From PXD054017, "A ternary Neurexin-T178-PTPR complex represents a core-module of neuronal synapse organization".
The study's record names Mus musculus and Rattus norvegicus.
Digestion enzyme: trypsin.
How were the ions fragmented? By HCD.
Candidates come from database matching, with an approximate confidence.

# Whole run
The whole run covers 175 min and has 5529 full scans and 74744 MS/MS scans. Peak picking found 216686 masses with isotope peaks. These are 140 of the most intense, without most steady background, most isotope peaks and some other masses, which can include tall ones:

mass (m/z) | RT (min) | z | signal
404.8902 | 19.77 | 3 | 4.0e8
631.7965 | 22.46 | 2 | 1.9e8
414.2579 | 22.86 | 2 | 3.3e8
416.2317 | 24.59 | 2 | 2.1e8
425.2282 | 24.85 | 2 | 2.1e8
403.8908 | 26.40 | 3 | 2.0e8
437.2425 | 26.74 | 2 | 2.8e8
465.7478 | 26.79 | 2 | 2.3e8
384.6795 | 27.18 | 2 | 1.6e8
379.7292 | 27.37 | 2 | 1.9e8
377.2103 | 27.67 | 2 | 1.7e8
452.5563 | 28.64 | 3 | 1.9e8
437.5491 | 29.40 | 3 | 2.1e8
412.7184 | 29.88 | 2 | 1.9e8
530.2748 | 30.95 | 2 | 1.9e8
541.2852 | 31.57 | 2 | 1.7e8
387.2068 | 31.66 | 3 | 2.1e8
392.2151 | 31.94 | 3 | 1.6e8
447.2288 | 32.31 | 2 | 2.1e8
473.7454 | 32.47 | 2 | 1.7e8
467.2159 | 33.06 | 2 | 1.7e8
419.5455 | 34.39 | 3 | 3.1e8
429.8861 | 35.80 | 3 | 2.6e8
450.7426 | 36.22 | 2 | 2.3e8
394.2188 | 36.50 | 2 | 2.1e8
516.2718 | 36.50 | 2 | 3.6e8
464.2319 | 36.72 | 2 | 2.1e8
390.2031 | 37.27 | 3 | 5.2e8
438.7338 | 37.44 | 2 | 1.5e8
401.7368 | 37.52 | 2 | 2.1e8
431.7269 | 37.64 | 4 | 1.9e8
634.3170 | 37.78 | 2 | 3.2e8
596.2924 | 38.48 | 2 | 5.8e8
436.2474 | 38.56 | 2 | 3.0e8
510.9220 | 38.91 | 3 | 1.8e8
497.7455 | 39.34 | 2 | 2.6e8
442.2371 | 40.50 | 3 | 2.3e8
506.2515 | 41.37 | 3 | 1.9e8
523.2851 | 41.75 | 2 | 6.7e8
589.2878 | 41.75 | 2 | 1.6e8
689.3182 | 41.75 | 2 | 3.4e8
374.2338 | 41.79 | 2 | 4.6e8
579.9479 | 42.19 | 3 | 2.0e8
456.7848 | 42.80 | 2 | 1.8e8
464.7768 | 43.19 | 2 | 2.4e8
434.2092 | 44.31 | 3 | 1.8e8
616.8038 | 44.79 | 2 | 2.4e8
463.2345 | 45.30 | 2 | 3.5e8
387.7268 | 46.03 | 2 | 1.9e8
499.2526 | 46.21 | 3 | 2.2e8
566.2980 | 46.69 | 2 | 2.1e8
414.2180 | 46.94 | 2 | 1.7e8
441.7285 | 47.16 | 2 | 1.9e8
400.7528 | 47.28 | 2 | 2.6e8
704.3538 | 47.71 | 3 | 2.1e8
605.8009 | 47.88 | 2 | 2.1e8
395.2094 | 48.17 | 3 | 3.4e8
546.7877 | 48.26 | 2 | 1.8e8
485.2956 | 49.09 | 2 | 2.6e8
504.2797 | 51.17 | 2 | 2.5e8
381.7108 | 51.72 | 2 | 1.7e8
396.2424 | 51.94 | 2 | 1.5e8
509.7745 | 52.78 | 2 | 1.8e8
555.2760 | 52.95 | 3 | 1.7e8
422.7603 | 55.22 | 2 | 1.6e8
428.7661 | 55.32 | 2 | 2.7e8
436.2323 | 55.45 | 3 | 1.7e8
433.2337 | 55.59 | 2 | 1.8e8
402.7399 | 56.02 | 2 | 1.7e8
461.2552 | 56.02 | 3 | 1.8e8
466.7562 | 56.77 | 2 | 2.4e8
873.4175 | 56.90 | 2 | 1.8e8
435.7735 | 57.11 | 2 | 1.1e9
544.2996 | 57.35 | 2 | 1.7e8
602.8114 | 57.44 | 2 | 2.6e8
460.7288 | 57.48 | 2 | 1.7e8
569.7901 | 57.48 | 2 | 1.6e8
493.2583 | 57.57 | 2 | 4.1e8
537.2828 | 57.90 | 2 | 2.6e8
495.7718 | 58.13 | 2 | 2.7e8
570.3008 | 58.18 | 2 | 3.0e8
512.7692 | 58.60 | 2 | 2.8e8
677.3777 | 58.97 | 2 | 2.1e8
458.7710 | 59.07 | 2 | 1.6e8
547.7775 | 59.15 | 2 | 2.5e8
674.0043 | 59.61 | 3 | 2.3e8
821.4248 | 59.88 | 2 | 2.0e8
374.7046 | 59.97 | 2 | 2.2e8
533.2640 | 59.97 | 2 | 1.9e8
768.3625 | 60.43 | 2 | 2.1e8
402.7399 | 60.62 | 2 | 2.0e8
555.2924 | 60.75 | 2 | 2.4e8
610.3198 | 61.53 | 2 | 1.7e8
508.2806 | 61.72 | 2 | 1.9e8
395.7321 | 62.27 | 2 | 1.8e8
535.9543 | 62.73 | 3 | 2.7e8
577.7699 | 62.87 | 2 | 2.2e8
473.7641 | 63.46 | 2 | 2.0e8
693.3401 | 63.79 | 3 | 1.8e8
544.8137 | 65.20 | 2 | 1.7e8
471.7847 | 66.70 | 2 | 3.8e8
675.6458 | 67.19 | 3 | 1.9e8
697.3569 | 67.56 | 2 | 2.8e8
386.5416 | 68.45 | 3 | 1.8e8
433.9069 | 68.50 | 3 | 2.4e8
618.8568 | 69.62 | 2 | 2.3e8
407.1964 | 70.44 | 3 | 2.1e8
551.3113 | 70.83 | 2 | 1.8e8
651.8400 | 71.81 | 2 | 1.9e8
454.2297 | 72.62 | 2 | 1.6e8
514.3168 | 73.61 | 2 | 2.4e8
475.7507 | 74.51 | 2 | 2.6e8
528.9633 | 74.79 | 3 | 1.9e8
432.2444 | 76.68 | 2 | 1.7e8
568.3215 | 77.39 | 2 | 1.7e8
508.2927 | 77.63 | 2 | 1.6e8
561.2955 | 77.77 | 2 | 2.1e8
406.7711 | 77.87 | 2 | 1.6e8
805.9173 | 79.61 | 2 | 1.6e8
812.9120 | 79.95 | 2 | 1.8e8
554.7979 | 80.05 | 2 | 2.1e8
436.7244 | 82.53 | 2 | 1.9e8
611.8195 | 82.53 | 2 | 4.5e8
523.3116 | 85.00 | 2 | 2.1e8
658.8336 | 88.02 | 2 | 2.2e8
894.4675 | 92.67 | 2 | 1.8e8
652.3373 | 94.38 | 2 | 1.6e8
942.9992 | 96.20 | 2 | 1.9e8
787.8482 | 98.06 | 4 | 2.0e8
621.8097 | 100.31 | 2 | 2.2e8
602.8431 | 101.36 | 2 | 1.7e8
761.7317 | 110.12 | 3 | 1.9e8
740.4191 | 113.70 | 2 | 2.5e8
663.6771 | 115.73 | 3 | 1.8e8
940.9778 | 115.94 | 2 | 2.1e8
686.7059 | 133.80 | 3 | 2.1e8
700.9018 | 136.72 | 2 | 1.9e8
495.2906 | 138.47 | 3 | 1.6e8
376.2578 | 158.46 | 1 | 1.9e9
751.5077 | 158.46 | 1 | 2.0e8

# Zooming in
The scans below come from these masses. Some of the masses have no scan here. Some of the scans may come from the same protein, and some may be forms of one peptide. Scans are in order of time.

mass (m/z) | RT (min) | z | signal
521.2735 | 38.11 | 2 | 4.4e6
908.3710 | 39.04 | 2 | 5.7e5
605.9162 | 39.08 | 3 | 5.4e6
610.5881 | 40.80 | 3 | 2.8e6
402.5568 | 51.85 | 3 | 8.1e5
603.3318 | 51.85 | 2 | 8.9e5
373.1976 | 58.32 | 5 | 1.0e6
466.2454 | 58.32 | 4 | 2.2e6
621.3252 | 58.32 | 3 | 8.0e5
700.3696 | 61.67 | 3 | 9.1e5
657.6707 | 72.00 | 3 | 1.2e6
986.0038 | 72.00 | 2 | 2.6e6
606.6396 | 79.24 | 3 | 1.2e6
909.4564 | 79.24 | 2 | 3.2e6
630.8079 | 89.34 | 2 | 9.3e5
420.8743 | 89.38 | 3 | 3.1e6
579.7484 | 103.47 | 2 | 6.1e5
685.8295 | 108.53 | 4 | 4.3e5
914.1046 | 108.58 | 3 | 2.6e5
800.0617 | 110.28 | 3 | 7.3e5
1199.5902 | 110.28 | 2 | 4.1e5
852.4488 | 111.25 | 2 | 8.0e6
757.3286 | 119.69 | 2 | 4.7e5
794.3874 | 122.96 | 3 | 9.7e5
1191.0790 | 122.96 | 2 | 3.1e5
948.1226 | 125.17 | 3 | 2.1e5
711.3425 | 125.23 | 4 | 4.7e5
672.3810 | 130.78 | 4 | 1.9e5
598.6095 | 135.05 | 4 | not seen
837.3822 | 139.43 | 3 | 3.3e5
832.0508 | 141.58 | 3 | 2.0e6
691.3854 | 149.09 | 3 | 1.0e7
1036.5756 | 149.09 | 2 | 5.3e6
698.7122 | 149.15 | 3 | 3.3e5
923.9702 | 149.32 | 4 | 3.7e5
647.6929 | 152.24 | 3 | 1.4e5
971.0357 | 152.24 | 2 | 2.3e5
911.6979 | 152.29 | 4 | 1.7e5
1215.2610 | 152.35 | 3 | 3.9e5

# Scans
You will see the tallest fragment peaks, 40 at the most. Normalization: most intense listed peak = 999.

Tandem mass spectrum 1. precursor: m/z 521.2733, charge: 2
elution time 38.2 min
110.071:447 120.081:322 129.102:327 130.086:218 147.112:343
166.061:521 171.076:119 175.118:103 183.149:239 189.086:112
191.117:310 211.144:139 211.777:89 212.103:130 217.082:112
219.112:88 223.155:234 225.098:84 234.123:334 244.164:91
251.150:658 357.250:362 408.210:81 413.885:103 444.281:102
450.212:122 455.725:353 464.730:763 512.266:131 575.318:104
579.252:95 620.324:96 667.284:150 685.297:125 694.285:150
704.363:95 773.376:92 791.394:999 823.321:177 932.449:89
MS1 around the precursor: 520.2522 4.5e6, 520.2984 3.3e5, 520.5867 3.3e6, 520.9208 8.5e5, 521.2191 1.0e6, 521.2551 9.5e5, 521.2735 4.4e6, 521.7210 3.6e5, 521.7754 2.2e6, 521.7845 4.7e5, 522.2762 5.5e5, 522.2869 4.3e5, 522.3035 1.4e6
Identified fragments:
y7	791.394
y8++	464.730
b2	251.150
immonium H	110.071
y3	357.250
y8-H2O++	455.725
y1	147.112
y1-H2O	129.102
internal PL-CO	183.149
a2	223.155
y1-NH3	130.086
b6-H2O	667.284
internal PL	211.144
precursor-H2O++	512.266
b6	685.297
internal SE-CO	189.086
internal SE	217.082
y5	575.318
y4	444.281
y6	704.363
internal HS	225.098
Leading candidate: IHSEMSPLK
Posterior probability: 0.99
From: Phosphatidylinositol 4-kinase alpha (Pi4ka, E9Q3L2)

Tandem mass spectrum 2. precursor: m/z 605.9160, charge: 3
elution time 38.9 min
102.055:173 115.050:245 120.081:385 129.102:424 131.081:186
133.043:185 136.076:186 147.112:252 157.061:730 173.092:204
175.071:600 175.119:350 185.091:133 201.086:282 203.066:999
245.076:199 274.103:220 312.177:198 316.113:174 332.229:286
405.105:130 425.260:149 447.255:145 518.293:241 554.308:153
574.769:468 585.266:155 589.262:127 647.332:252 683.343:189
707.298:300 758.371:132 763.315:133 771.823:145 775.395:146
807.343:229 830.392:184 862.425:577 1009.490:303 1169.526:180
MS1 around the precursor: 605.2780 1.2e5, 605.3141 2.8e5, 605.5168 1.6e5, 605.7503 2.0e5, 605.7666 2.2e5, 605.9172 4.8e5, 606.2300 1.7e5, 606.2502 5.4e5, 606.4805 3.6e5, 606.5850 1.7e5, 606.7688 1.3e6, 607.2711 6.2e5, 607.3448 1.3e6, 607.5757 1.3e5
Identified fragments:
b2	203.066
a2	175.071
y8	862.425
y1-H2O	129.102
immonium F	120.081
y9	1009.490
y12++	707.298
y3	332.229
internal AE	201.086
y6	647.332
y1	147.112
y5	518.293
y14++	807.343
b3	274.103
internal AE-CO	173.092
internal ED	245.076
immonium C(cam)	133.043
y10	1169.526
internal DAE	316.113
immonium E	102.055
y10++	585.266
y7	775.395
y13++	771.823
y4	447.255
y13-NH3++	763.315
y7-NH3	758.371
internal DEC[+57.0215]	405.105
Leading candidate: SDAEDEC[+57.0215]FSQEADGKK
Posterior probability: 0.99
From: Phosphatidylinositol 4-kinase alpha (Pi4ka, E9Q3L2)

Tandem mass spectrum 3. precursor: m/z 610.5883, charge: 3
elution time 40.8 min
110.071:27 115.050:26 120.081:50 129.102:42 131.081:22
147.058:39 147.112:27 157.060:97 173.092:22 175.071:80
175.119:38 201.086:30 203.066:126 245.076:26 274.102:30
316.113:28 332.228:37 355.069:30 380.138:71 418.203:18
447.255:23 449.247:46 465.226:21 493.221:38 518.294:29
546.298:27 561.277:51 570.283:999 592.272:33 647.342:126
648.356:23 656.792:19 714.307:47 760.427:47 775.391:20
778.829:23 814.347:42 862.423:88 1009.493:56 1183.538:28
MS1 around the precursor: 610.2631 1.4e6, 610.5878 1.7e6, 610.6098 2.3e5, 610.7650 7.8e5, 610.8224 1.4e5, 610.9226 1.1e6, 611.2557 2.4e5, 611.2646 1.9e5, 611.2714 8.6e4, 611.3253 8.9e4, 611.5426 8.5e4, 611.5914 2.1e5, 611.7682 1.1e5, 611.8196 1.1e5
Compared with scan 2, the neutral mass is about 14.02 Da heavier. Shared peaks include that scan's b3, y1, y3, y4, y5, y7, y8 and y9. Shifted by that mass, divided by the ion's charge: scan 2's y10 to 1183.538, y10++ to 592.272, y12++ to 714.307, y13++ to 778.829, y14++ to 814.347.
Identified fragments:
b2	203.066
y8	862.423
a2	175.071
y9	1009.493
immonium F	120.081
y12++	714.307
y1-H2O	129.102
y14++	814.347
y3	332.228
y10++	592.272
b3	274.102
y5	518.294
y10	1183.538
internal DAE	316.113
y1	147.112
y13++	778.829
y4	447.255
y7	775.391
y11++	656.792
Leading candidate: SDAEDEC[+71.0371]FSQEADGKK
Posterior probability: 0.90
From: Phosphatidylinositol 4-kinase alpha (Pi4ka, E9Q3L2)

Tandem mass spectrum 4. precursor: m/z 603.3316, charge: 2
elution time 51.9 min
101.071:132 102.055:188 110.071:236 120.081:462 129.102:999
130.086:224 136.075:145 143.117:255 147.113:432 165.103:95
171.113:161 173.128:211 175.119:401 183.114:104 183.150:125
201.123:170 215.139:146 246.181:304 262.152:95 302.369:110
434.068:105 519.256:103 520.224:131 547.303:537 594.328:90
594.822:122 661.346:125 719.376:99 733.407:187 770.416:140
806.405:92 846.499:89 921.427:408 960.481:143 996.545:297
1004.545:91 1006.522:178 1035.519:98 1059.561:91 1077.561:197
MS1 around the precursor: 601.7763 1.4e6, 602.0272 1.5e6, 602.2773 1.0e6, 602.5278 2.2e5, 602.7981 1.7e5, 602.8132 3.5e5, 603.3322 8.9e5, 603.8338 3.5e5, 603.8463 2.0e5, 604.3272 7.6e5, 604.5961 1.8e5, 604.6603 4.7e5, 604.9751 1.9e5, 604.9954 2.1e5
Identified fragments:
y1-H2O	129.102
y1	147.113
y2	246.181
y1-NH3	130.086
y10	1077.561
immonium E	102.055
y7	733.407
y9	1006.522
b9	960.481
precursor-NH3++	594.822
b2-NH3	183.114
precursor-H2O++	594.328
y8	846.499
Leading candidate: KAC[+57.0215]LSALSEVK
Posterior probability: 0.99
From: Phosphatidylinositol 4-kinase alpha (Pi4ka, E9Q3L2)
Apparently also in the isolation window: GIIDSTVSEQR (2+, m/z 602.81): b2 171.113, y1 175.119, y4 519.256, y6 719.376, y7 806.405, y8 921.427

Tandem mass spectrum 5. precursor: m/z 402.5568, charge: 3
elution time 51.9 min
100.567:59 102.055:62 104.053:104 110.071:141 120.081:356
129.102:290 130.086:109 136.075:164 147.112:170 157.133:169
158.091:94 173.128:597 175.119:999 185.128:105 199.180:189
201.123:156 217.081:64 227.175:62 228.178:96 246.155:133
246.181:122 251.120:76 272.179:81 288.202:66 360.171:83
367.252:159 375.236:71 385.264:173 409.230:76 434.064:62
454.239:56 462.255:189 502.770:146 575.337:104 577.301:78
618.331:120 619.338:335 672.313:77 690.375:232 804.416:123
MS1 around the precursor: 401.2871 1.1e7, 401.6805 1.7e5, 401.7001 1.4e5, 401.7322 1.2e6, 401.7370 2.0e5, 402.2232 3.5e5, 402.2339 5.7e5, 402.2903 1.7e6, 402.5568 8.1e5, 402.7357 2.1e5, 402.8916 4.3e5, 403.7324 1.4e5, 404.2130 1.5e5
Identified fragments:
y1-H2O	129.102
y4	462.255
y1	147.112
y2	246.181
y1-NH3	130.086
y5	575.337
b3	360.171
immonium E	102.055
Leading candidate: KAC[+57.0215]LSALSEVK
Posterior probability: 0.90
From: Phosphatidylinositol 4-kinase alpha (Pi4ka, E9Q3L2)

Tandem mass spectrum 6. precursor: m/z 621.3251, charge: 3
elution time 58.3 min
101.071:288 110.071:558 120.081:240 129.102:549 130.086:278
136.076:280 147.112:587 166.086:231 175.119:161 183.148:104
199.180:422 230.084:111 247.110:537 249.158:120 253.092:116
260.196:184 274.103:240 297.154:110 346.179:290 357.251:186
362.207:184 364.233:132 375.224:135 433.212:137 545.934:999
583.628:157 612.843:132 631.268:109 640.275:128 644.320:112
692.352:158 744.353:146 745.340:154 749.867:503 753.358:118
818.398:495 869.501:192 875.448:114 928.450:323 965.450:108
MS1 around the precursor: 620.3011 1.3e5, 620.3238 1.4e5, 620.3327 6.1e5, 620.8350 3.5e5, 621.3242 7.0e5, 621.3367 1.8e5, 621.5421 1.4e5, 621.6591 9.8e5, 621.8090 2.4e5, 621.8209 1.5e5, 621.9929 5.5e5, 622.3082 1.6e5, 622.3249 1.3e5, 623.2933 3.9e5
Identified fragments:
y14+++	545.934
y1	147.112
immonium H	110.071
y1-H2O	129.102
y13++	749.867
y14++	818.398
a2	199.180
y8	928.450
y1-NH3	130.086
y3	357.251
y2	260.196
y12++	692.352
y15+++	583.628
b13-H2O++	744.353
b3	364.233
b13++	753.358
internal HD	253.092
b11++	644.320
Leading candidate: ILHDADRIHSEMSPLK
Posterior probability: 0.99
From: Phosphatidylinositol 4-kinase alpha (Pi4ka, E9Q3L2)

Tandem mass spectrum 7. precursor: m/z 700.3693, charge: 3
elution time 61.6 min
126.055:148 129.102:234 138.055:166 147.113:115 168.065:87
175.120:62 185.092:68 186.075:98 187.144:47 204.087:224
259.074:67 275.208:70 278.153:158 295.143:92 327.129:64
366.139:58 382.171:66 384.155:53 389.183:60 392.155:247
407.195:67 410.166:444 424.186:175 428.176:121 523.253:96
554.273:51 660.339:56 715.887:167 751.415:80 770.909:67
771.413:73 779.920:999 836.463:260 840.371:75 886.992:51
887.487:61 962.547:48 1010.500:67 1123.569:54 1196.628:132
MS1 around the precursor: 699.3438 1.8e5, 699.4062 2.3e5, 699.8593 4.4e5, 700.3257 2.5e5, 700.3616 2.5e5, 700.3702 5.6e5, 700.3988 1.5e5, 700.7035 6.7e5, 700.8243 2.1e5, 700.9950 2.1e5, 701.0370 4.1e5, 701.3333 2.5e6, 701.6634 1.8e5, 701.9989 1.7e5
Identified fragments:
y14++	779.920
b4-H2O	410.166
y15++	836.463
y1-H2O	129.102
y12++	715.887
b4	428.176
y1	147.113
b5-H2O	523.253
y13++	751.415
y14-NH3++	771.413
y2	275.208
y14-H2O++	770.909
b3	327.129
y16++ iso1	887.487
y16++	886.992
Leading candidate: [-17.0265]-QNTTLGATQLTERPAC[+57.0215]VKK
Posterior probability: 0.90
From: Phosphatidylinositol 4-kinase alpha (Pi4ka, E9Q3L2)

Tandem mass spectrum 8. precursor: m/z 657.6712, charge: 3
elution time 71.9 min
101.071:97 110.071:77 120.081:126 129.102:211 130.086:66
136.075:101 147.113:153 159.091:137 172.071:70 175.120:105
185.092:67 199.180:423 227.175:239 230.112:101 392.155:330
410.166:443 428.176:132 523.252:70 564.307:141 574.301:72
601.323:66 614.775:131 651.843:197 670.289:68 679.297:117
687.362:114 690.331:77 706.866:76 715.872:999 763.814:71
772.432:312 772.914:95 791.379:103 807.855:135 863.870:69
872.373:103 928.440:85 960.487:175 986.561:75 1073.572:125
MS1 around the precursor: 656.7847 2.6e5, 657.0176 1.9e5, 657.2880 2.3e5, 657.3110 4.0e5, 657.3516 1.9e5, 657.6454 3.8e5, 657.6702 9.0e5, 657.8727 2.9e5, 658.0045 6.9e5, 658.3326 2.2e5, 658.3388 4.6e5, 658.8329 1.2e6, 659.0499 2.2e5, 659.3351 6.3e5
Relative to scan 7, this peptide measures about 128.09 Da lighter. The peaks in common include scan 7's b4 and y1. Shifted by that mass, divided by the ion's charge: scan 7's y12++ to 651.843 (y11++ here), y13++ to 687.362 (y12++ here), y14++ to 715.872 (y13++ here).
Identified fragments:
y13++	715.872
b4-H2O	410.166
y1-H2O	129.102
y11++	651.843
y8	960.487
y1	147.113
b4	428.176
y9	1073.572
y12++	687.362
internal TQ	230.112
immonium Q	101.071
y13-H2O++	706.866
y5	574.301
b5-H2O	523.252
y10++	601.323
y1-NH3	130.086
Leading candidate: [-17.0265]-QNTTLGATQLTERPAC[+57.0215]VK
Posterior probability: 0.99
From: Phosphatidylinositol 4-kinase alpha (Pi4ka, E9Q3L2)

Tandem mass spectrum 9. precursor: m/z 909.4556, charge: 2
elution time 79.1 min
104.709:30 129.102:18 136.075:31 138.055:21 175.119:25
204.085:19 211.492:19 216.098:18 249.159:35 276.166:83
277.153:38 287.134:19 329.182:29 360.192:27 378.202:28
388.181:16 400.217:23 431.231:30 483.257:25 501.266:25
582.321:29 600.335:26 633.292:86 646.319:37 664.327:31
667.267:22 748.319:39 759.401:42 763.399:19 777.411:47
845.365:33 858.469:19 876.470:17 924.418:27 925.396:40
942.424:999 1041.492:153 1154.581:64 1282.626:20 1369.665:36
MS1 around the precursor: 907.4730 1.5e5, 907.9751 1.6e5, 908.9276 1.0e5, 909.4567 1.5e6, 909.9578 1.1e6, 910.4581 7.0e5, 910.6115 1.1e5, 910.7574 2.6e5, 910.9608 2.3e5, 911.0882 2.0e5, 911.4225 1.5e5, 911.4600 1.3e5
Identified fragments:
y8	942.424
y9	1041.492
y5	633.292
y2	276.166
y10	1154.581
b7	777.411
b7-H2O	759.401
y8-NH3	925.396
y6	748.319
b2	277.153
b6-H2O	646.319
y12	1369.665
a2	249.159
y7	845.365
b6	664.327
immonium Y	136.075
b4-H2O	431.231
internal SQL	329.182
b3	378.202
b3-H2O	360.192
y8-H2O	924.418
y1	175.119
internal ASQL	400.217
internal PPDNQD	667.267
y11	1282.626
b8-H2O	858.469
internal ASQ	287.134
internal SQ	216.098
b8	876.470
internal TASQ	388.181
Leading candidate: YLTASQLVPPDNQDTR
Posterior probability: 0.99
From: Phosphatidylinositol 4-kinase alpha (Pi4ka, E9Q3L2)

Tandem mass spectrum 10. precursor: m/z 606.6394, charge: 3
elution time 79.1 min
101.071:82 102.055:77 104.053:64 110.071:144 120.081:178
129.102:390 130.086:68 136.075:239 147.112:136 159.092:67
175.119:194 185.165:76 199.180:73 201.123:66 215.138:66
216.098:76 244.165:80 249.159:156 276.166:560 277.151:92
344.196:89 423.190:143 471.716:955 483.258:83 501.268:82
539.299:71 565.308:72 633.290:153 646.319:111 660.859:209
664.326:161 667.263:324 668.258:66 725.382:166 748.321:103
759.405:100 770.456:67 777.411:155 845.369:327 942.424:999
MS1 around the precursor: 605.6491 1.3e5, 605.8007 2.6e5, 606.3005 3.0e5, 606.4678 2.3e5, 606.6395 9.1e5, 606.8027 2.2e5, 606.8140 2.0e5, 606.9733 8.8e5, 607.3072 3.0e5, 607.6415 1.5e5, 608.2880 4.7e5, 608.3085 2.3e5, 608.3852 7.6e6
The same neutral mass as scan 9, at another charge and at about the same time. Shared peaks include that scan's b6, b7, y1, y2, y5, y6, y7 and y8.
Identified fragments:
y8	942.424
y8++	471.716
y2	276.166
y7	845.369
internal PPDNQD	667.263
immonium Y	136.075
y1	175.119
b6	664.326
a2	249.159
b7	777.411
y5	633.290
y7++	423.190
b6-H2O	646.319
y6	748.321
b7-H2O	759.405
b2	277.151
immonium Q	101.071
internal SQ	216.098
internal LT	215.138
internal PPDNQD iso1	668.258
Leading candidate: YLTASQLVPPDNQDTR
Posterior probability: 0.99
From: Phosphatidylinositol 4-kinase alpha (Pi4ka, E9Q3L2)

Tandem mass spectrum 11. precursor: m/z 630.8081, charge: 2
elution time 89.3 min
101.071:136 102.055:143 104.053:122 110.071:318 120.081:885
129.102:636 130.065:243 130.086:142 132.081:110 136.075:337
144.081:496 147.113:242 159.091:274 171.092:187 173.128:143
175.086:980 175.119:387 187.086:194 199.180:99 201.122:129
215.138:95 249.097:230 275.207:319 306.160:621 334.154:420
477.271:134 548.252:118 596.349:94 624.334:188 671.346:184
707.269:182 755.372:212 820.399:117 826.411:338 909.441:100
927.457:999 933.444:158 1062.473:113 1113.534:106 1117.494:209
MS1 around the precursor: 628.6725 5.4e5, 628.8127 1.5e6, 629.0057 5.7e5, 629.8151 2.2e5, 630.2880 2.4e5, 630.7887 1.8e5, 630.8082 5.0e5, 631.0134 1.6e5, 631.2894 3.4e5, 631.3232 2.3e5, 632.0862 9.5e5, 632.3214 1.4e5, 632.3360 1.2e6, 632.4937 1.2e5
Identified fragments:
y8	927.457
immonium F	120.081
y1-H2O	129.102
a2	306.160
b2	334.154
y7	826.411
y2	275.207
immonium W	159.091
y1	147.113
y6	755.372
y5	624.334
y1-NH3	130.086
immonium M	104.053
y9	1113.534
y8-H2O	909.441
Leading candidate: FWTAMFSDKK
Posterior probability: 0.99
From: Phosphatidylinositol 4-kinase alpha (Pi4ka, E9Q3L2)

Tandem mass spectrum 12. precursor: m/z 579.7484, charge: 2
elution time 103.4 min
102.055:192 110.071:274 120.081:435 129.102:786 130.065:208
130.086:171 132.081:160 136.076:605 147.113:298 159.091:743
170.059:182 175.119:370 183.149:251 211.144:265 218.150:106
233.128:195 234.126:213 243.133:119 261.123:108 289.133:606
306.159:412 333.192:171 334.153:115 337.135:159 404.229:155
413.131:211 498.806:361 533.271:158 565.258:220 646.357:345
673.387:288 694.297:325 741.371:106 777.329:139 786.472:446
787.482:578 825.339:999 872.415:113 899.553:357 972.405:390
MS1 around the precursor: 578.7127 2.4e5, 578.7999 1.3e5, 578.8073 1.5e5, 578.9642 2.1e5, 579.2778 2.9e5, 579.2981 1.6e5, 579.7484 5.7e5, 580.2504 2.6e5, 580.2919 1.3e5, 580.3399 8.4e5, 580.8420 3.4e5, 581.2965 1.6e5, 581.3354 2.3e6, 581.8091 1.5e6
Identified fragments:
y6	825.339
immonium W	159.091
immonium F	120.081
a2	306.159
y7	972.405
y1	175.119
y5	694.297
y4	565.258
immonium E	102.055
b2	334.153
Leading candidate: WFMEMC[+57.0215]VR
Posterior probability: 0.95
From: Phosphatidylinositol 4-kinase alpha (Pi4ka, E9Q3L2)

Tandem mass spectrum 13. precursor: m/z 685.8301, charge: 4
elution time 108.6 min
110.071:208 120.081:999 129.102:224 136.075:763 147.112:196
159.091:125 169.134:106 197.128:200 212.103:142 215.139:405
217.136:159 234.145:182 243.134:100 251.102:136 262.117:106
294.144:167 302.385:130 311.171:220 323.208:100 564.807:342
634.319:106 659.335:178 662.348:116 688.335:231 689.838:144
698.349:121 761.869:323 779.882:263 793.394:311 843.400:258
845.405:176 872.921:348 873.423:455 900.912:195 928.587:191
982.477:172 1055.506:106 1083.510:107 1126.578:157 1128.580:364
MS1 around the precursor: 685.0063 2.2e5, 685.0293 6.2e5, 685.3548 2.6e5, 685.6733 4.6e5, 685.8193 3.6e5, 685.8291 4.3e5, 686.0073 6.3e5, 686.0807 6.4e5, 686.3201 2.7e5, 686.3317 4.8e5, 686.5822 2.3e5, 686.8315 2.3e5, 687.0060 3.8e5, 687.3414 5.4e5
Identified fragments:
immonium F	120.081
immonium Y	136.075
y10++	564.807
y13++	761.869
y14++	843.400
y12++	688.335
y1-H2O	129.102
y1	147.112
y15++	900.912
y6	659.335
internal YS	251.102
b9	1055.506
internal PPK	323.208
Leading candidate: EKIYSTAFDYFSC[+57.0215]PPKFPTQGEK
Posterior probability: 0.90
From: Phosphatidylinositol 4-kinase alpha (Pi4ka, E9Q3L2)
Apparently also in the isolation window: NPVWYQALTHGLNEEQR (3+, m/z 685.67): b2 212.103, b3 311.171, y7 845.405, y8 982.477, y9 1083.510

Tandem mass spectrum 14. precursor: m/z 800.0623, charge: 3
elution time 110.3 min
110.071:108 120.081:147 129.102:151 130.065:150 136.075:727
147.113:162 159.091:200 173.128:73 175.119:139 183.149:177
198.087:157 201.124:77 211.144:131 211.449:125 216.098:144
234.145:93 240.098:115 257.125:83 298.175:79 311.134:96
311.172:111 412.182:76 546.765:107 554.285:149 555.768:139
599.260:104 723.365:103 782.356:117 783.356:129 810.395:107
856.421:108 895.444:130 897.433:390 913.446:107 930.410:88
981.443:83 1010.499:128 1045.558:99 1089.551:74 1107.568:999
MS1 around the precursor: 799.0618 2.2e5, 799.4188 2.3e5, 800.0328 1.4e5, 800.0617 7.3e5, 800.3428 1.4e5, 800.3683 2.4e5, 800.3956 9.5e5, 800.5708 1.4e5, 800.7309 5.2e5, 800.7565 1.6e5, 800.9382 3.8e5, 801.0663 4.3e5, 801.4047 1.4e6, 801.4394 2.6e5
Identified fragments:
y11	1107.568
immonium Y	136.075
y9	897.433
immonium W	159.091
internal PL-CO	183.149
y1	147.113
internal NT-H2O	198.087
y1-H2O	129.102
y11++	554.285
internal NT	216.098
internal PL	211.144
b8-H2O	895.444
b7-NH3	783.356
y10	1010.499
b7-H2O	782.356
b2-NH3	240.098
y8	810.395
b8	913.446
y7	723.365
b3-NH3	311.134
y2	234.145
b2	257.125
internal PLS	298.175
internal LS	201.124
b4-NH3	412.182
y11-H2O	1089.551
internal LS-CO	173.128
Leading candidate: QQATQGWINTYPLSSGMSTISK
Posterior probability: 0.90
From: Phosphatidylinositol 4-kinase alpha (Pi4ka, E9Q3L2)

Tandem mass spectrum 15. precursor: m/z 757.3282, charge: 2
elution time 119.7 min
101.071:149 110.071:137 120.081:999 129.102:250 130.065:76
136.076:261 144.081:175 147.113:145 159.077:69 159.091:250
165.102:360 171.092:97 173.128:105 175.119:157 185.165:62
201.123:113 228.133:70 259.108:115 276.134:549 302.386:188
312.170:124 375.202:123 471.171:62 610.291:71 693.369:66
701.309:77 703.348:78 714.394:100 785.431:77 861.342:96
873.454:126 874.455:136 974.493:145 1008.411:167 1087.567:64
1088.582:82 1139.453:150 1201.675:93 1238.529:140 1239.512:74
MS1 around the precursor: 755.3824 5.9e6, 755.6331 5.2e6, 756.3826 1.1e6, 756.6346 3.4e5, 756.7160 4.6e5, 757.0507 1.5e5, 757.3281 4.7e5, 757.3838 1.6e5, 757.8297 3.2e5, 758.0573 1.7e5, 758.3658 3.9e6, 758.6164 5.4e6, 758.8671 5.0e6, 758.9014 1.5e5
Identified fragments:
immonium F	120.081
b2	276.134
immonium Y	136.076
y1-H2O	129.102
y7	1008.411
y8	1139.453
immonium Q	101.071
y1	147.113
y9	1238.529
b3	375.202
b2-NH3	259.108
y6	861.342
y5	701.309
y9 iso1	1239.512
internal QV	228.133
internal FC[+57.0215]Y	471.171
Leading candidate: FQVMFC[+57.0215]YFEDK
Posterior probability: 0.99
From: Phosphatidylinositol 4-kinase alpha (Pi4ka, E9Q3L2)

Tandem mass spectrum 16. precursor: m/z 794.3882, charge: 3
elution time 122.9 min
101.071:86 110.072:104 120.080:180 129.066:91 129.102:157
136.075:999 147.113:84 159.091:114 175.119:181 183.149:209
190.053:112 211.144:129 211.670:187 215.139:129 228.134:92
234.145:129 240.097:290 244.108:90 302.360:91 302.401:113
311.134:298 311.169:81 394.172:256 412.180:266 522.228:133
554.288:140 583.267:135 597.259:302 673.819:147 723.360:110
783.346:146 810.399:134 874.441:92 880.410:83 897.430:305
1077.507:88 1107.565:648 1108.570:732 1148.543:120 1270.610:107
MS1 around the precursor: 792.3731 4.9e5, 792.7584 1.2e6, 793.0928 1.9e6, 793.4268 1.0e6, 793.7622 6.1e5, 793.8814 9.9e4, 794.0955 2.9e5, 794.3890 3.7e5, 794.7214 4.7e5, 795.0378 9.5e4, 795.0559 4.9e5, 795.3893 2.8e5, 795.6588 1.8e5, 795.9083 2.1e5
Relative to scan 14, this peptide measures about 17.02 Da lighter. The peaks in common include that scan's y1, y2, y7, y8, y9, y11 and y11++. Shifted by that mass: that scan's b2 to 240.097.
Identified fragments:
immonium Y	136.075
y11 iso1	1108.570
y11	1107.565
y9	897.430
b6	597.259
b3	311.134
b2	240.097
b4	412.180
b4-H2O	394.172
internal PL-CO	183.149
y1-H2O	129.102
b7	783.346
y11++	554.288
y8	810.399
b5-H2O	522.228
internal TI	215.139
internal PL	211.144
y2	234.145
immonium W	159.091
y7	723.360
y12	1270.610
internal IN	228.134
internal GW	244.108
immonium Q	101.071
y1	147.113
y9-NH3	880.410
Leading candidate: [-17.0265]-QQATQGWINTYPLSSGMSTISK
Posterior probability: 0.99
From: Phosphatidylinositol 4-kinase alpha (Pi4ka, E9Q3L2)

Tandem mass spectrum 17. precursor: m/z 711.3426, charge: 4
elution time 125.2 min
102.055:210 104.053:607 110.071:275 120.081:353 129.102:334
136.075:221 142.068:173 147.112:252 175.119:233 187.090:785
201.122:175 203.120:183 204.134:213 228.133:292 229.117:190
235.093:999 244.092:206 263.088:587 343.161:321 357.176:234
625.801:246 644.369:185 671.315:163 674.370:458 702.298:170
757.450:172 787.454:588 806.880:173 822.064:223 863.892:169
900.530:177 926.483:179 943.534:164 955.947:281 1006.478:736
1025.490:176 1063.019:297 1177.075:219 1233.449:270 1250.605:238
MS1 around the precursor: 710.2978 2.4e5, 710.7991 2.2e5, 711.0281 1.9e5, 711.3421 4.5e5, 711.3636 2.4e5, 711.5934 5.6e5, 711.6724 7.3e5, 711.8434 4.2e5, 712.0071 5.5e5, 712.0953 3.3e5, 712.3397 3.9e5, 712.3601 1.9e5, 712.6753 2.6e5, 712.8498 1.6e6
Identified fragments:
a2	235.093
y17++	1006.478
immonium M	104.053
b2	263.088
immonium F	120.081
y1-H2O	129.102
internal VQD	343.161
y18++	1063.019
internal VQ	228.133
y16++	955.947
immonium H	110.071
y1	147.112
y10++	625.801
y10	1250.605
internal QDL	357.176
immonium Y	136.075
y20++	1177.075
internal QD	244.092
internal DL	229.117
y8	1025.490
internal DL-CO	201.122
y14++	863.892
y17+++	671.315
Leading candidate: MMVQDLITALDHSHPQHYTQAMFK
Posterior probability: 0.90
From: Phosphatidylinositol 4-kinase alpha (Pi4ka, E9Q3L2)

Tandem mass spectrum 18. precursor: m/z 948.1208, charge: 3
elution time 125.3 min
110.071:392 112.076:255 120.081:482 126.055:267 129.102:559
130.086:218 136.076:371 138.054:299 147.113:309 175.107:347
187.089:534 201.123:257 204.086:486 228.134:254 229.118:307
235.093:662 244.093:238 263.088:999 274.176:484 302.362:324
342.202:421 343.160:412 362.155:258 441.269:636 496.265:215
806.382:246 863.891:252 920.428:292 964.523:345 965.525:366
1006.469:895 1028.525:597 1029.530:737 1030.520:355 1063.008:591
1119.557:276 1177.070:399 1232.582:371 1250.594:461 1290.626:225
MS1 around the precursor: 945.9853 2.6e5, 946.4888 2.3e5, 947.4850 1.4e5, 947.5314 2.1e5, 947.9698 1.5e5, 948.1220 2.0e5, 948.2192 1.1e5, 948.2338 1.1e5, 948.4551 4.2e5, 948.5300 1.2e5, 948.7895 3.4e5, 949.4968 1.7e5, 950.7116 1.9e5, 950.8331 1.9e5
The same neutral mass as scan 17, in a different charge state and at about the same time. Recurring here: that scan's b2, y1, y10, y14++, y17++, y18++ and y20++.
Identified fragments:
b2	263.088
y17++	1006.469
a2	235.093
y18++	1063.008
y1-H2O	129.102
immonium F	120.081
y10	1250.594
internal DLI	342.202
internal VQD	343.160
y20++	1177.070
immonium H	110.071
immonium Y	136.076
y10-H2O	1232.582
y1	147.113
internal DL	229.118
y15++	920.428
y19++	1119.557
b3	362.155
internal DL-CO	201.123
internal VQ	228.134
y14++	863.891
y13++	806.382
internal QD	244.093
y22++	1290.626
y1-NH3	130.086
y4	496.265
Leading candidate: MMVQDLITALDHSHPQHYTQAMFK
Posterior probability: 0.99
From: Phosphatidylinositol 4-kinase alpha (Pi4ka, E9Q3L2)

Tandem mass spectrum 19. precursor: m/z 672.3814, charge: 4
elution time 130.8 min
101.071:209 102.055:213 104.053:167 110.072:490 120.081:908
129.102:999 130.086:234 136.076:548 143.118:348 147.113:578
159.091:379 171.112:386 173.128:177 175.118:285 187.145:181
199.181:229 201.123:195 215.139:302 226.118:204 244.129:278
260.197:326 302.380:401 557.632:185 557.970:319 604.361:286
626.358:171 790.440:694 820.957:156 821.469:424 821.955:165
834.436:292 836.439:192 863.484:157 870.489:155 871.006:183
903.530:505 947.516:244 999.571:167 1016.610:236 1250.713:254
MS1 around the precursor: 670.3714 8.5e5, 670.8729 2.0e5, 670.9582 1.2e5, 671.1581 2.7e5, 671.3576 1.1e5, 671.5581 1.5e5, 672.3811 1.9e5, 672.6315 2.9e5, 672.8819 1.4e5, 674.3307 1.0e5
Identified fragments:
y1-H2O	129.102
immonium F	120.081
y7	790.440
y1	147.113
immonium Y	136.076
y8	903.530
immonium H	110.072
b2	171.112
immonium W	159.091
a2	143.118
y2	260.197
b15+++ iso1	557.970
b8	834.436
y6	604.361
internal DK	244.129
y11	1250.713
b9	947.516
y9	1016.610
y1-NH3	130.086
internal LS	201.123
b15+++	557.632
internal LS-CO	173.128
y9-NH3	999.571
y14++	820.957
y15++	870.489
Leading candidate: VADKYLSGLVDKFPHLLWSGTVLK
Posterior probability: 0.90
From: Phosphatidylinositol 4-kinase alpha (Pi4ka, E9Q3L2)

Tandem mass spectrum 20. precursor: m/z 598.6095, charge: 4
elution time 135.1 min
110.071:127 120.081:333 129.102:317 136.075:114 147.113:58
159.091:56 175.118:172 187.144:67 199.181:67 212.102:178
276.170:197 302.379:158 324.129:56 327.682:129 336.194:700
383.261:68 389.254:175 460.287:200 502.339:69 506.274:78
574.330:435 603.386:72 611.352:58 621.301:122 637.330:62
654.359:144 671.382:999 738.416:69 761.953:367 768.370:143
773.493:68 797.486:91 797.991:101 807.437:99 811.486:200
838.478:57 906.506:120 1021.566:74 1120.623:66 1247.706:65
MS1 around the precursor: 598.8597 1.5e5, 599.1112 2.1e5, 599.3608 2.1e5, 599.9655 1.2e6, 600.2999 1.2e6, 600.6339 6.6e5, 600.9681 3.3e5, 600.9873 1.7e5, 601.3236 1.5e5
Identified fragments:
y6	671.382
y6++	336.194
y5	574.330
b14++	761.953
immonium F	120.081
y4	460.287
b15++	811.486
b2	276.170
internal PN	212.102
b3	389.254
y1	175.118
y6-NH3	654.359
y6-NH3++	327.682
immonium H	110.071
b5	603.386
b4	502.339
b7	773.493
y16++	838.478
internal HAD	324.129
Leading candidate: FKLLTLGLSLLHADVVPNATIR
Posterior probability: 0.99
From: Phosphatidylinositol 4-kinase alpha (Pi4ka, E9Q3L2)

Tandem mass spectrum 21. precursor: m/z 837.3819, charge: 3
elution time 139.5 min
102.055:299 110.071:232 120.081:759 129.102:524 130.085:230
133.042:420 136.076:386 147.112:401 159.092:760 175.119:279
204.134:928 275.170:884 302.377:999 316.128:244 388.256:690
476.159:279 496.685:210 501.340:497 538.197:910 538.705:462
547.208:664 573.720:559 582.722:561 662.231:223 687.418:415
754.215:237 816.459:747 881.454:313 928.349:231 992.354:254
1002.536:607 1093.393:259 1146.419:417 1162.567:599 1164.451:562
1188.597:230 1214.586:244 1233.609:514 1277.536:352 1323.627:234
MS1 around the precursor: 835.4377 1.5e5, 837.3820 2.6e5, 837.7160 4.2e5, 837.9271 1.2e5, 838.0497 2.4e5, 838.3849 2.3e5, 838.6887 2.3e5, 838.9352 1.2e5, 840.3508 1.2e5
Identified fragments:
y2	204.134
b4	538.197
y3	275.170
immonium W	159.092
immonium F	120.081
y7	816.459
y4	388.256
b9++	547.208
y8	1002.536
y9	1162.567
b10	1164.451
b10++	582.722
b10-H2O++	573.720
y1-H2O	129.102
y10	1233.609
y5	501.340
immonium C(cam)	133.042
b10-H2O	1146.419
y6	687.418
y1	147.112
b11	1277.536
immonium E	102.055
internal C[+57.0215]WE	476.159
b9	1093.393
b8	992.354
internal WE	316.128
immonium H	110.071
b8-CH4SO	928.349
y1-NH3	130.085
internal C[+57.0215]WEW	662.231
b8++	496.685
Leading candidate: M[+15.9949]FNEHGMETALAC[+57.0215]WEWLLAGK
Posterior probability: 0.60
Not ruled out: MFNEHGM[+15.9949]ETALAC[+57.0215]WEWLLAGK (0.40)
These differ only in where the modification sits.
From: Phosphatidylinositol 4-kinase alpha (Pi4ka, E9Q3L2)

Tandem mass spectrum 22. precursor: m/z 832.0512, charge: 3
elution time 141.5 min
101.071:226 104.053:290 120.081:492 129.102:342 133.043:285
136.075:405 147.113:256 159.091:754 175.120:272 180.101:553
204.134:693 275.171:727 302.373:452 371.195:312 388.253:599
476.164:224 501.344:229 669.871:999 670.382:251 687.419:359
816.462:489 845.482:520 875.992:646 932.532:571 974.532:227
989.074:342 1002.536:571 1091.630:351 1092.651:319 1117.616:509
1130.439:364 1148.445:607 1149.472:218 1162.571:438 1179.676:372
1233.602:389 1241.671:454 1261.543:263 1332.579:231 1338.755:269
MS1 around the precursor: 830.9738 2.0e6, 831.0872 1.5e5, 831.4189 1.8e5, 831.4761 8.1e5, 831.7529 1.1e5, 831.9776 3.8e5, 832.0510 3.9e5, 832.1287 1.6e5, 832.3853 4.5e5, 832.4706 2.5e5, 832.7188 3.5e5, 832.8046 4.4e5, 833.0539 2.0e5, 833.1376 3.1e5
Identified fragments:
immonium W	159.091
y3	275.171
y2	204.134
b10	1148.445
y4	388.253
y8	1002.536
immonium F	120.081
y7	816.462
y9	1162.571
y10	1233.602
b10-H2O	1130.439
y6	687.419
y1-H2O	129.102
immonium M	104.053
immonium C(cam)	133.043
b11	1261.543
y1	147.113
y6-NH3	670.382
b12	1332.579
y5	501.344
internal C[+57.0215]WE	476.164
Leading candidate: MFNEHGMETALAC[+57.0215]WEWLLAGK
Posterior probability: 0.99
From: Phosphatidylinositol 4-kinase alpha (Pi4ka, E9Q3L2)

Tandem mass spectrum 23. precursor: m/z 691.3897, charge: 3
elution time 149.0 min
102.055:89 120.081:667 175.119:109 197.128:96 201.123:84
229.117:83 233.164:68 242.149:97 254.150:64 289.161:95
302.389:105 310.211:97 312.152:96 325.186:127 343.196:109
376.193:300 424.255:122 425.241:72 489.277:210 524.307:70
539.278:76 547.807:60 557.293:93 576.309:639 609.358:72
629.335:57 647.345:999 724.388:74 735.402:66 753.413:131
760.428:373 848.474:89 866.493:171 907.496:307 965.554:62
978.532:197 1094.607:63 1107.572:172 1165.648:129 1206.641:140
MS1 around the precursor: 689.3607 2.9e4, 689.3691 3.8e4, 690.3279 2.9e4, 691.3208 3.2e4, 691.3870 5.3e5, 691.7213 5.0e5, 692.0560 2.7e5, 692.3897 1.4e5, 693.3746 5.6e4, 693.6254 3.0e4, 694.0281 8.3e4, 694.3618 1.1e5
Identified fragments:
y6	647.345
immonium F	120.081
y5	576.309
y7	760.428
y8	907.496
y3	376.193
y4	489.277
y9	978.532
y10	1107.572
b9	866.493
y11	1206.641
b8	753.413
b12	1165.648
b4-H2O	325.186
b5-H2O	424.255
y1	175.119
b4	343.196
b3	242.149
internal PVI	310.211
internal VDP	312.152
internal PV	197.128
y2	289.161
b6	557.293
immonium E	102.055
internal TV	201.123
internal VE	229.117
b6-H2O	539.278
internal PVIVEA	609.358
internal DPVI	425.241
b8-H2O	735.402
b11	1094.607
y6-H2O	629.335
Leading candidate: AGLTVDPVIVEAFLASLSNR
Posterior probability: 0.90
From: Phosphatidylinositol 4-kinase alpha (Pi4ka, E9Q3L2)

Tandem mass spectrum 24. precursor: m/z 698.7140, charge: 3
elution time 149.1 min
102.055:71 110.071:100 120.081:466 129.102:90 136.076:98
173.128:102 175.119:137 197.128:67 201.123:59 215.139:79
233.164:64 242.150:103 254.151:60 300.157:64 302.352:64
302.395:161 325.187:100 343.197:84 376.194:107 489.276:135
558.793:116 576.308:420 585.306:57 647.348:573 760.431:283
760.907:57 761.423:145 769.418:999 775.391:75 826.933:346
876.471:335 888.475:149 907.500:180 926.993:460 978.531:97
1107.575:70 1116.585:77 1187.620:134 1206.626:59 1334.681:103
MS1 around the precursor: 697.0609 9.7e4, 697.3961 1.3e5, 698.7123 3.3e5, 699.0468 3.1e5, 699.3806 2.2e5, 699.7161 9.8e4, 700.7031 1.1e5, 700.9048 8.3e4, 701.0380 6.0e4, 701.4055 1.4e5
Compared with scan 23, the neutral mass is about 21.97 Da heavier. Shared peaks include scan 23's y4, y5, y6, y7, y8, y9, y10 and y11. Shifted by that mass: scan 23's b8 to 775.391, b9 to 888.475, b11 to 1116.585, b12 to 1187.620.
Identified fragments:
y6	647.348
immonium F	120.081
y17++	926.993
y5	576.308
y15++	826.933
y16++	876.471
y7	760.431
y8	907.500
b9	888.475
y7 iso1	761.423
y1	175.119
y4	489.276
b12	1187.620
y3	376.194
b3	242.150
b13	1334.681
internal TV-CO	173.128
b4-H2O	325.187
y9	978.531
b4	343.197
internal LT	215.139
b11	1116.585
b8	775.391
immonium E	102.055
y10	1107.575
internal PV	197.128
internal VEA	300.157
internal TV	201.123
y11	1206.626
Leading candidate: AGLTVDPVIVEAFLASLSNR, carrying a sodium ion in place of a proton (+21.982 Da) at an undetermined site
Posterior probability: 0.90
From: Phosphatidylinositol 4-kinase alpha (Pi4ka, E9Q3L2)

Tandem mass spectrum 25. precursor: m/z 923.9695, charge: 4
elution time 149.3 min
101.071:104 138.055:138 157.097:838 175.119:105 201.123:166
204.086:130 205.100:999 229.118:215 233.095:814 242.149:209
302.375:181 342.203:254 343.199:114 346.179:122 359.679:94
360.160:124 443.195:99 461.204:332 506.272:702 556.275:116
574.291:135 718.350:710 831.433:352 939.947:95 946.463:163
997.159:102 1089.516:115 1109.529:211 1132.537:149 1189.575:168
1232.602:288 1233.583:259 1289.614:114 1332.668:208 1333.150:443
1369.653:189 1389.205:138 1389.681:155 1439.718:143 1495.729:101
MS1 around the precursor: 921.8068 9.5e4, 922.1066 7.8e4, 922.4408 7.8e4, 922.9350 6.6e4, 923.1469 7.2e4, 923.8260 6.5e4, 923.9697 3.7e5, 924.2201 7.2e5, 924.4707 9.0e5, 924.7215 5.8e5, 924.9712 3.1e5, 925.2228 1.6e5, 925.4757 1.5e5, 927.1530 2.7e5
Identified fragments:
a2	205.100
b2	233.095
y6	718.350
y4	506.272
y23++ iso1	1333.150
y7	831.433
b4	461.204
y21++	1232.602
internal LDI	342.203
internal LD	229.118
y9	1109.529
internal LQ	242.149
y23++	1332.668
y11	1369.653
internal LS	201.123
y8	946.463
y19++	1132.537
y25++	1439.718
y24++	1389.205
b5	574.291
internal MLD	360.160
b3	346.179
b5-H2O	556.275
internal LQT	343.199
y1	175.119
immonium Q	101.071
b4-H2O	443.195
y6++	359.679
Leading candidate: TMLDILQTLSLSLSADIHKDQPYYDIPDAPYR
Posterior probability: 0.99
From: Phosphatidylinositol 4-kinase alpha (Pi4ka, E9Q3L2)

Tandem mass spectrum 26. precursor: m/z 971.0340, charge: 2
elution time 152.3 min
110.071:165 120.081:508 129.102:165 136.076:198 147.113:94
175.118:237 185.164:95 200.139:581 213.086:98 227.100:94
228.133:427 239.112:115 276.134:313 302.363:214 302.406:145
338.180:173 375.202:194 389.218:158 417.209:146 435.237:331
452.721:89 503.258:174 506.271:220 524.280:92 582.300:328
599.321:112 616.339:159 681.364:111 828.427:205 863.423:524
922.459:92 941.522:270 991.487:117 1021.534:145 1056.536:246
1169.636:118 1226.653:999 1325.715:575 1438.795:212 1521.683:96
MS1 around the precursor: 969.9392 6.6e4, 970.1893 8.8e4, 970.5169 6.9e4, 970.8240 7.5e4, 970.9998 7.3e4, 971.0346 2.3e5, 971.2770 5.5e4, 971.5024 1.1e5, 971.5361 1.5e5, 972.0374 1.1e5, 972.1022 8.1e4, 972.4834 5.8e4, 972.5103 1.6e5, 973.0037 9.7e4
Identified fragments:
y10	1226.653
a2	200.139
y11	1325.715
immonium F	120.081
b2	228.133
y3	435.237
y4	582.300
internal FQ	276.134
y7	941.522
y8	1056.536
y1	175.118
y12	1438.795
y6	828.427
immonium Y	136.076
b3	375.202
b4	503.258
y2	338.180
b5	616.339
internal IFQ	389.218
y9	1169.636
b5-NH3	599.321
y5	681.364
Leading candidate: NIFQLVGLDLFVFPYR
Posterior probability: 0.99
From: Phosphatidylinositol 4-kinase alpha (Pi4ka, E9Q3L2)

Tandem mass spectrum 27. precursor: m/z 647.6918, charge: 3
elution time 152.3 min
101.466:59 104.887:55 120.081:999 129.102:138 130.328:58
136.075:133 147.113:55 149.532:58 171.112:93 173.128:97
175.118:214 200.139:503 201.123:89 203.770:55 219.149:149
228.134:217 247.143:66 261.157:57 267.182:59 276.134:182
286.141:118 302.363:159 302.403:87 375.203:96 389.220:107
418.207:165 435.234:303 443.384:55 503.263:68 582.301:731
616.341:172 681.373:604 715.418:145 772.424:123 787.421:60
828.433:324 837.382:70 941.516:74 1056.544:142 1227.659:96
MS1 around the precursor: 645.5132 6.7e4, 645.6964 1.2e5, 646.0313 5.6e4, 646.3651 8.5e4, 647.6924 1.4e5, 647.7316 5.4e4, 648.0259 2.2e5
The same neutral mass as scan 26, at another charge and at about the same time. Recurring here: that scan's b5, y1, y3, y4, y5, y6, y7 and y8.
Identified fragments:
immonium F	120.081
y4	582.301
y5	681.373
a2	200.139
y6	828.433
y3	435.234
b2	228.134
y1	175.118
internal FQ	276.134
b5	616.341
y3-NH3	418.207
internal FV-CO	219.149
b6	715.418
y8	1056.544
immonium Y	136.075
b7	772.424
internal GLD	286.141
internal IFQ	389.220
b3	375.203
internal GL	171.112
y7	941.516
b4	503.263
internal FV	247.143
internal IF	261.157
Leading candidate: NIFQLVGLDLFVFPYR
Posterior probability: 0.99
From: Phosphatidylinositol 4-kinase alpha (Pi4ka, E9Q3L2)

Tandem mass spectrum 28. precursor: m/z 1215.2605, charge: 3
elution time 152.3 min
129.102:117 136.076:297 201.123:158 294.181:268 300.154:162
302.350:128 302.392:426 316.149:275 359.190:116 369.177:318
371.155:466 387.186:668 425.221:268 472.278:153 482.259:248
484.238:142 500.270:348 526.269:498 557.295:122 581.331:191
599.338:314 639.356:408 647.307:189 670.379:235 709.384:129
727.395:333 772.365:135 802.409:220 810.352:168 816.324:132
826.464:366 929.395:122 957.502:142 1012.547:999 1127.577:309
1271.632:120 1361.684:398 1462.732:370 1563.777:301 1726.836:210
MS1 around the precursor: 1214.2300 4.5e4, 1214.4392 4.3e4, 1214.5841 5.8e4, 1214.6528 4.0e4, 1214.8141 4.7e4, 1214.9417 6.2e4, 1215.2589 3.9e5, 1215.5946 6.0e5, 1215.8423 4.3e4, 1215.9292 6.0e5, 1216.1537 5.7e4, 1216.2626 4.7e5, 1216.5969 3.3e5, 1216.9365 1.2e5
Identified fragments:
y8	1012.547
b4	387.186
y4	526.269
internal PSAD	371.155
y5	639.356
y11	1361.684
y12	1462.732
b9	826.464
b5	500.270
b8	727.395
b4-H2O	369.177
b6	599.338
y9	1127.577
y13	1563.777
immonium Y	136.076
b3	316.149
y2	294.181
y3	425.221
b5-H2O	482.259
b7	670.379
y6	802.409
y14	1726.836
b6-H2O	581.331
internal PSADLY	647.307
internal LDA	300.154
b2	201.123
a5	472.278
b10	957.502
internal PSADL	484.238
b8-H2O	709.384
b13	1271.632
y1-H2O	129.102
a4	359.190
Leading candidate: SLDAIVAGVMEANPSADLYYTTFSDPLYLTMFK
Posterior probability: 0.99
From: Phosphatidylinositol 4-kinase alpha (Pi4ka, E9Q3L2)

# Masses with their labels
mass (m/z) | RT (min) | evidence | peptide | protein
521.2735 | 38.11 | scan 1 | IHSEMSPLK | Pi4ka
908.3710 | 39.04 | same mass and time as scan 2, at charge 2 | SDAEDEC[+57.0215]FSQEADGKK | Pi4ka
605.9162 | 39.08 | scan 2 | SDAEDEC[+57.0215]FSQEADGKK | Pi4ka
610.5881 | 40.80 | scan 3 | SDAEDEC[+71.0371]FSQEADGKK | Pi4ka
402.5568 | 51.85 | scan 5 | KAC[+57.0215]LSALSEVK | Pi4ka
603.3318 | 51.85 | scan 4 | KAC[+57.0215]LSALSEVK | Pi4ka
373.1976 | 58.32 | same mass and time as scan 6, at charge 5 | ILHDADRIHSEMSPLK | Pi4ka
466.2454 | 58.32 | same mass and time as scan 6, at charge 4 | ILHDADRIHSEMSPLK | Pi4ka
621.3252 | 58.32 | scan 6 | ILHDADRIHSEMSPLK | Pi4ka
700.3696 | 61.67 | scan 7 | [-17.0265]-QNTTLGATQLTERPAC[+57.0215]VKK | Pi4ka
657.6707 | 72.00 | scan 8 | [-17.0265]-QNTTLGATQLTERPAC[+57.0215]VK | Pi4ka
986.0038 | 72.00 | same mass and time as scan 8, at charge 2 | [-17.0265]-QNTTLGATQLTERPAC[+57.0215]VK | Pi4ka
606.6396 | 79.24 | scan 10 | YLTASQLVPPDNQDTR | Pi4ka
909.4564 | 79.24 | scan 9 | YLTASQLVPPDNQDTR | Pi4ka
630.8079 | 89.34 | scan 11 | FWTAMFSDKK | Pi4ka
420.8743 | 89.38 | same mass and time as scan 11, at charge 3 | FWTAMFSDKK | Pi4ka
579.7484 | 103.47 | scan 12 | WFMEMC[+57.0215]VR | Pi4ka
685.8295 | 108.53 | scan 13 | EKIYSTAFDYFSC[+57.0215]PPKFPTQGEK | Pi4ka
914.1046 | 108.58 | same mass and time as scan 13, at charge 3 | EKIYSTAFDYFSC[+57.0215]PPKFPTQGEK | Pi4ka
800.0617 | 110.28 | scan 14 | QQATQGWINTYPLSSGMSTISK | Pi4ka
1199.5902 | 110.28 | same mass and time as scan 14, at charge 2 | QQATQGWINTYPLSSGMSTISK | Pi4ka
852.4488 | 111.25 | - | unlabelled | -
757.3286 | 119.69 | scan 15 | FQVMFC[+57.0215]YFEDK | Pi4ka
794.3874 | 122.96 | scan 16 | [-17.0265]-QQATQGWINTYPLSSGMSTISK | Pi4ka
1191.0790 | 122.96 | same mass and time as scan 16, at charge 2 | [-17.0265]-QQATQGWINTYPLSSGMSTISK | Pi4ka
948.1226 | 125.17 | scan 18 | MMVQDLITALDHSHPQHYTQAMFK | Pi4ka
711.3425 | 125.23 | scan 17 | MMVQDLITALDHSHPQHYTQAMFK | Pi4ka
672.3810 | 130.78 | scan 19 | VADKYLSGLVDKFPHLLWSGTVLK | Pi4ka
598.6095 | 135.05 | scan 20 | FKLLTLGLSLLHADVVPNATIR | Pi4ka
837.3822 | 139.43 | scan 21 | M[+15.9949]FNEHGMETALAC[+57.0215]WEWLLAGK (site uncertain) | Pi4ka
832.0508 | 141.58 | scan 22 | MFNEHGMETALAC[+57.0215]WEWLLAGK | Pi4ka
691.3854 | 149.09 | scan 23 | AGLTVDPVIVEAFLASLSNR | Pi4ka
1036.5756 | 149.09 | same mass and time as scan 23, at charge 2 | AGLTVDPVIVEAFLASLSNR | Pi4ka
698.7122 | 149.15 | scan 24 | AGLTVDPVIVEAFLASLSNR + a sodium ion in place of a proton (+21.982 Da) (site open) | Pi4ka
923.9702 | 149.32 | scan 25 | TMLDILQTLSLSLSADIHKDQPYYDIPDAPYR | Pi4ka
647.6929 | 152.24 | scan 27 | NIFQLVGLDLFVFPYR | Pi4ka
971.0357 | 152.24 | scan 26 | NIFQLVGLDLFVFPYR | Pi4ka
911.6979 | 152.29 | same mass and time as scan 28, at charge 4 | SLDAIVAGVMEANPSADLYYTTFSDPLYLTMFK | Pi4ka
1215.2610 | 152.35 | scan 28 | SLDAIVAGVMEANPSADLYYTTFSDPLYLTMFK | Pi4ka

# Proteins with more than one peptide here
- Scans 1, 2, 3, 4, 5, 6, 7, 8, 9, 10, 11, 12, 13, 14, 15, 16, 17, 18, 19, 20, 21, 22, 23, 24, 25, 26, 27 and 28: 20 peptides of Phosphatidylinositol 4-kinase alpha (Pi4ka, E9Q3L2). These scans cover residues 350-382, 420-435, 582-601, 916-926, 988-1043, 1119-1137, 1175-1198, 1224-1244, 1353-1374, 1379-1401, 1413-1438, 1449-1470, 1762-1772, 1829-1844, 1873-1888 and 2018-2025 of its 2105 residues.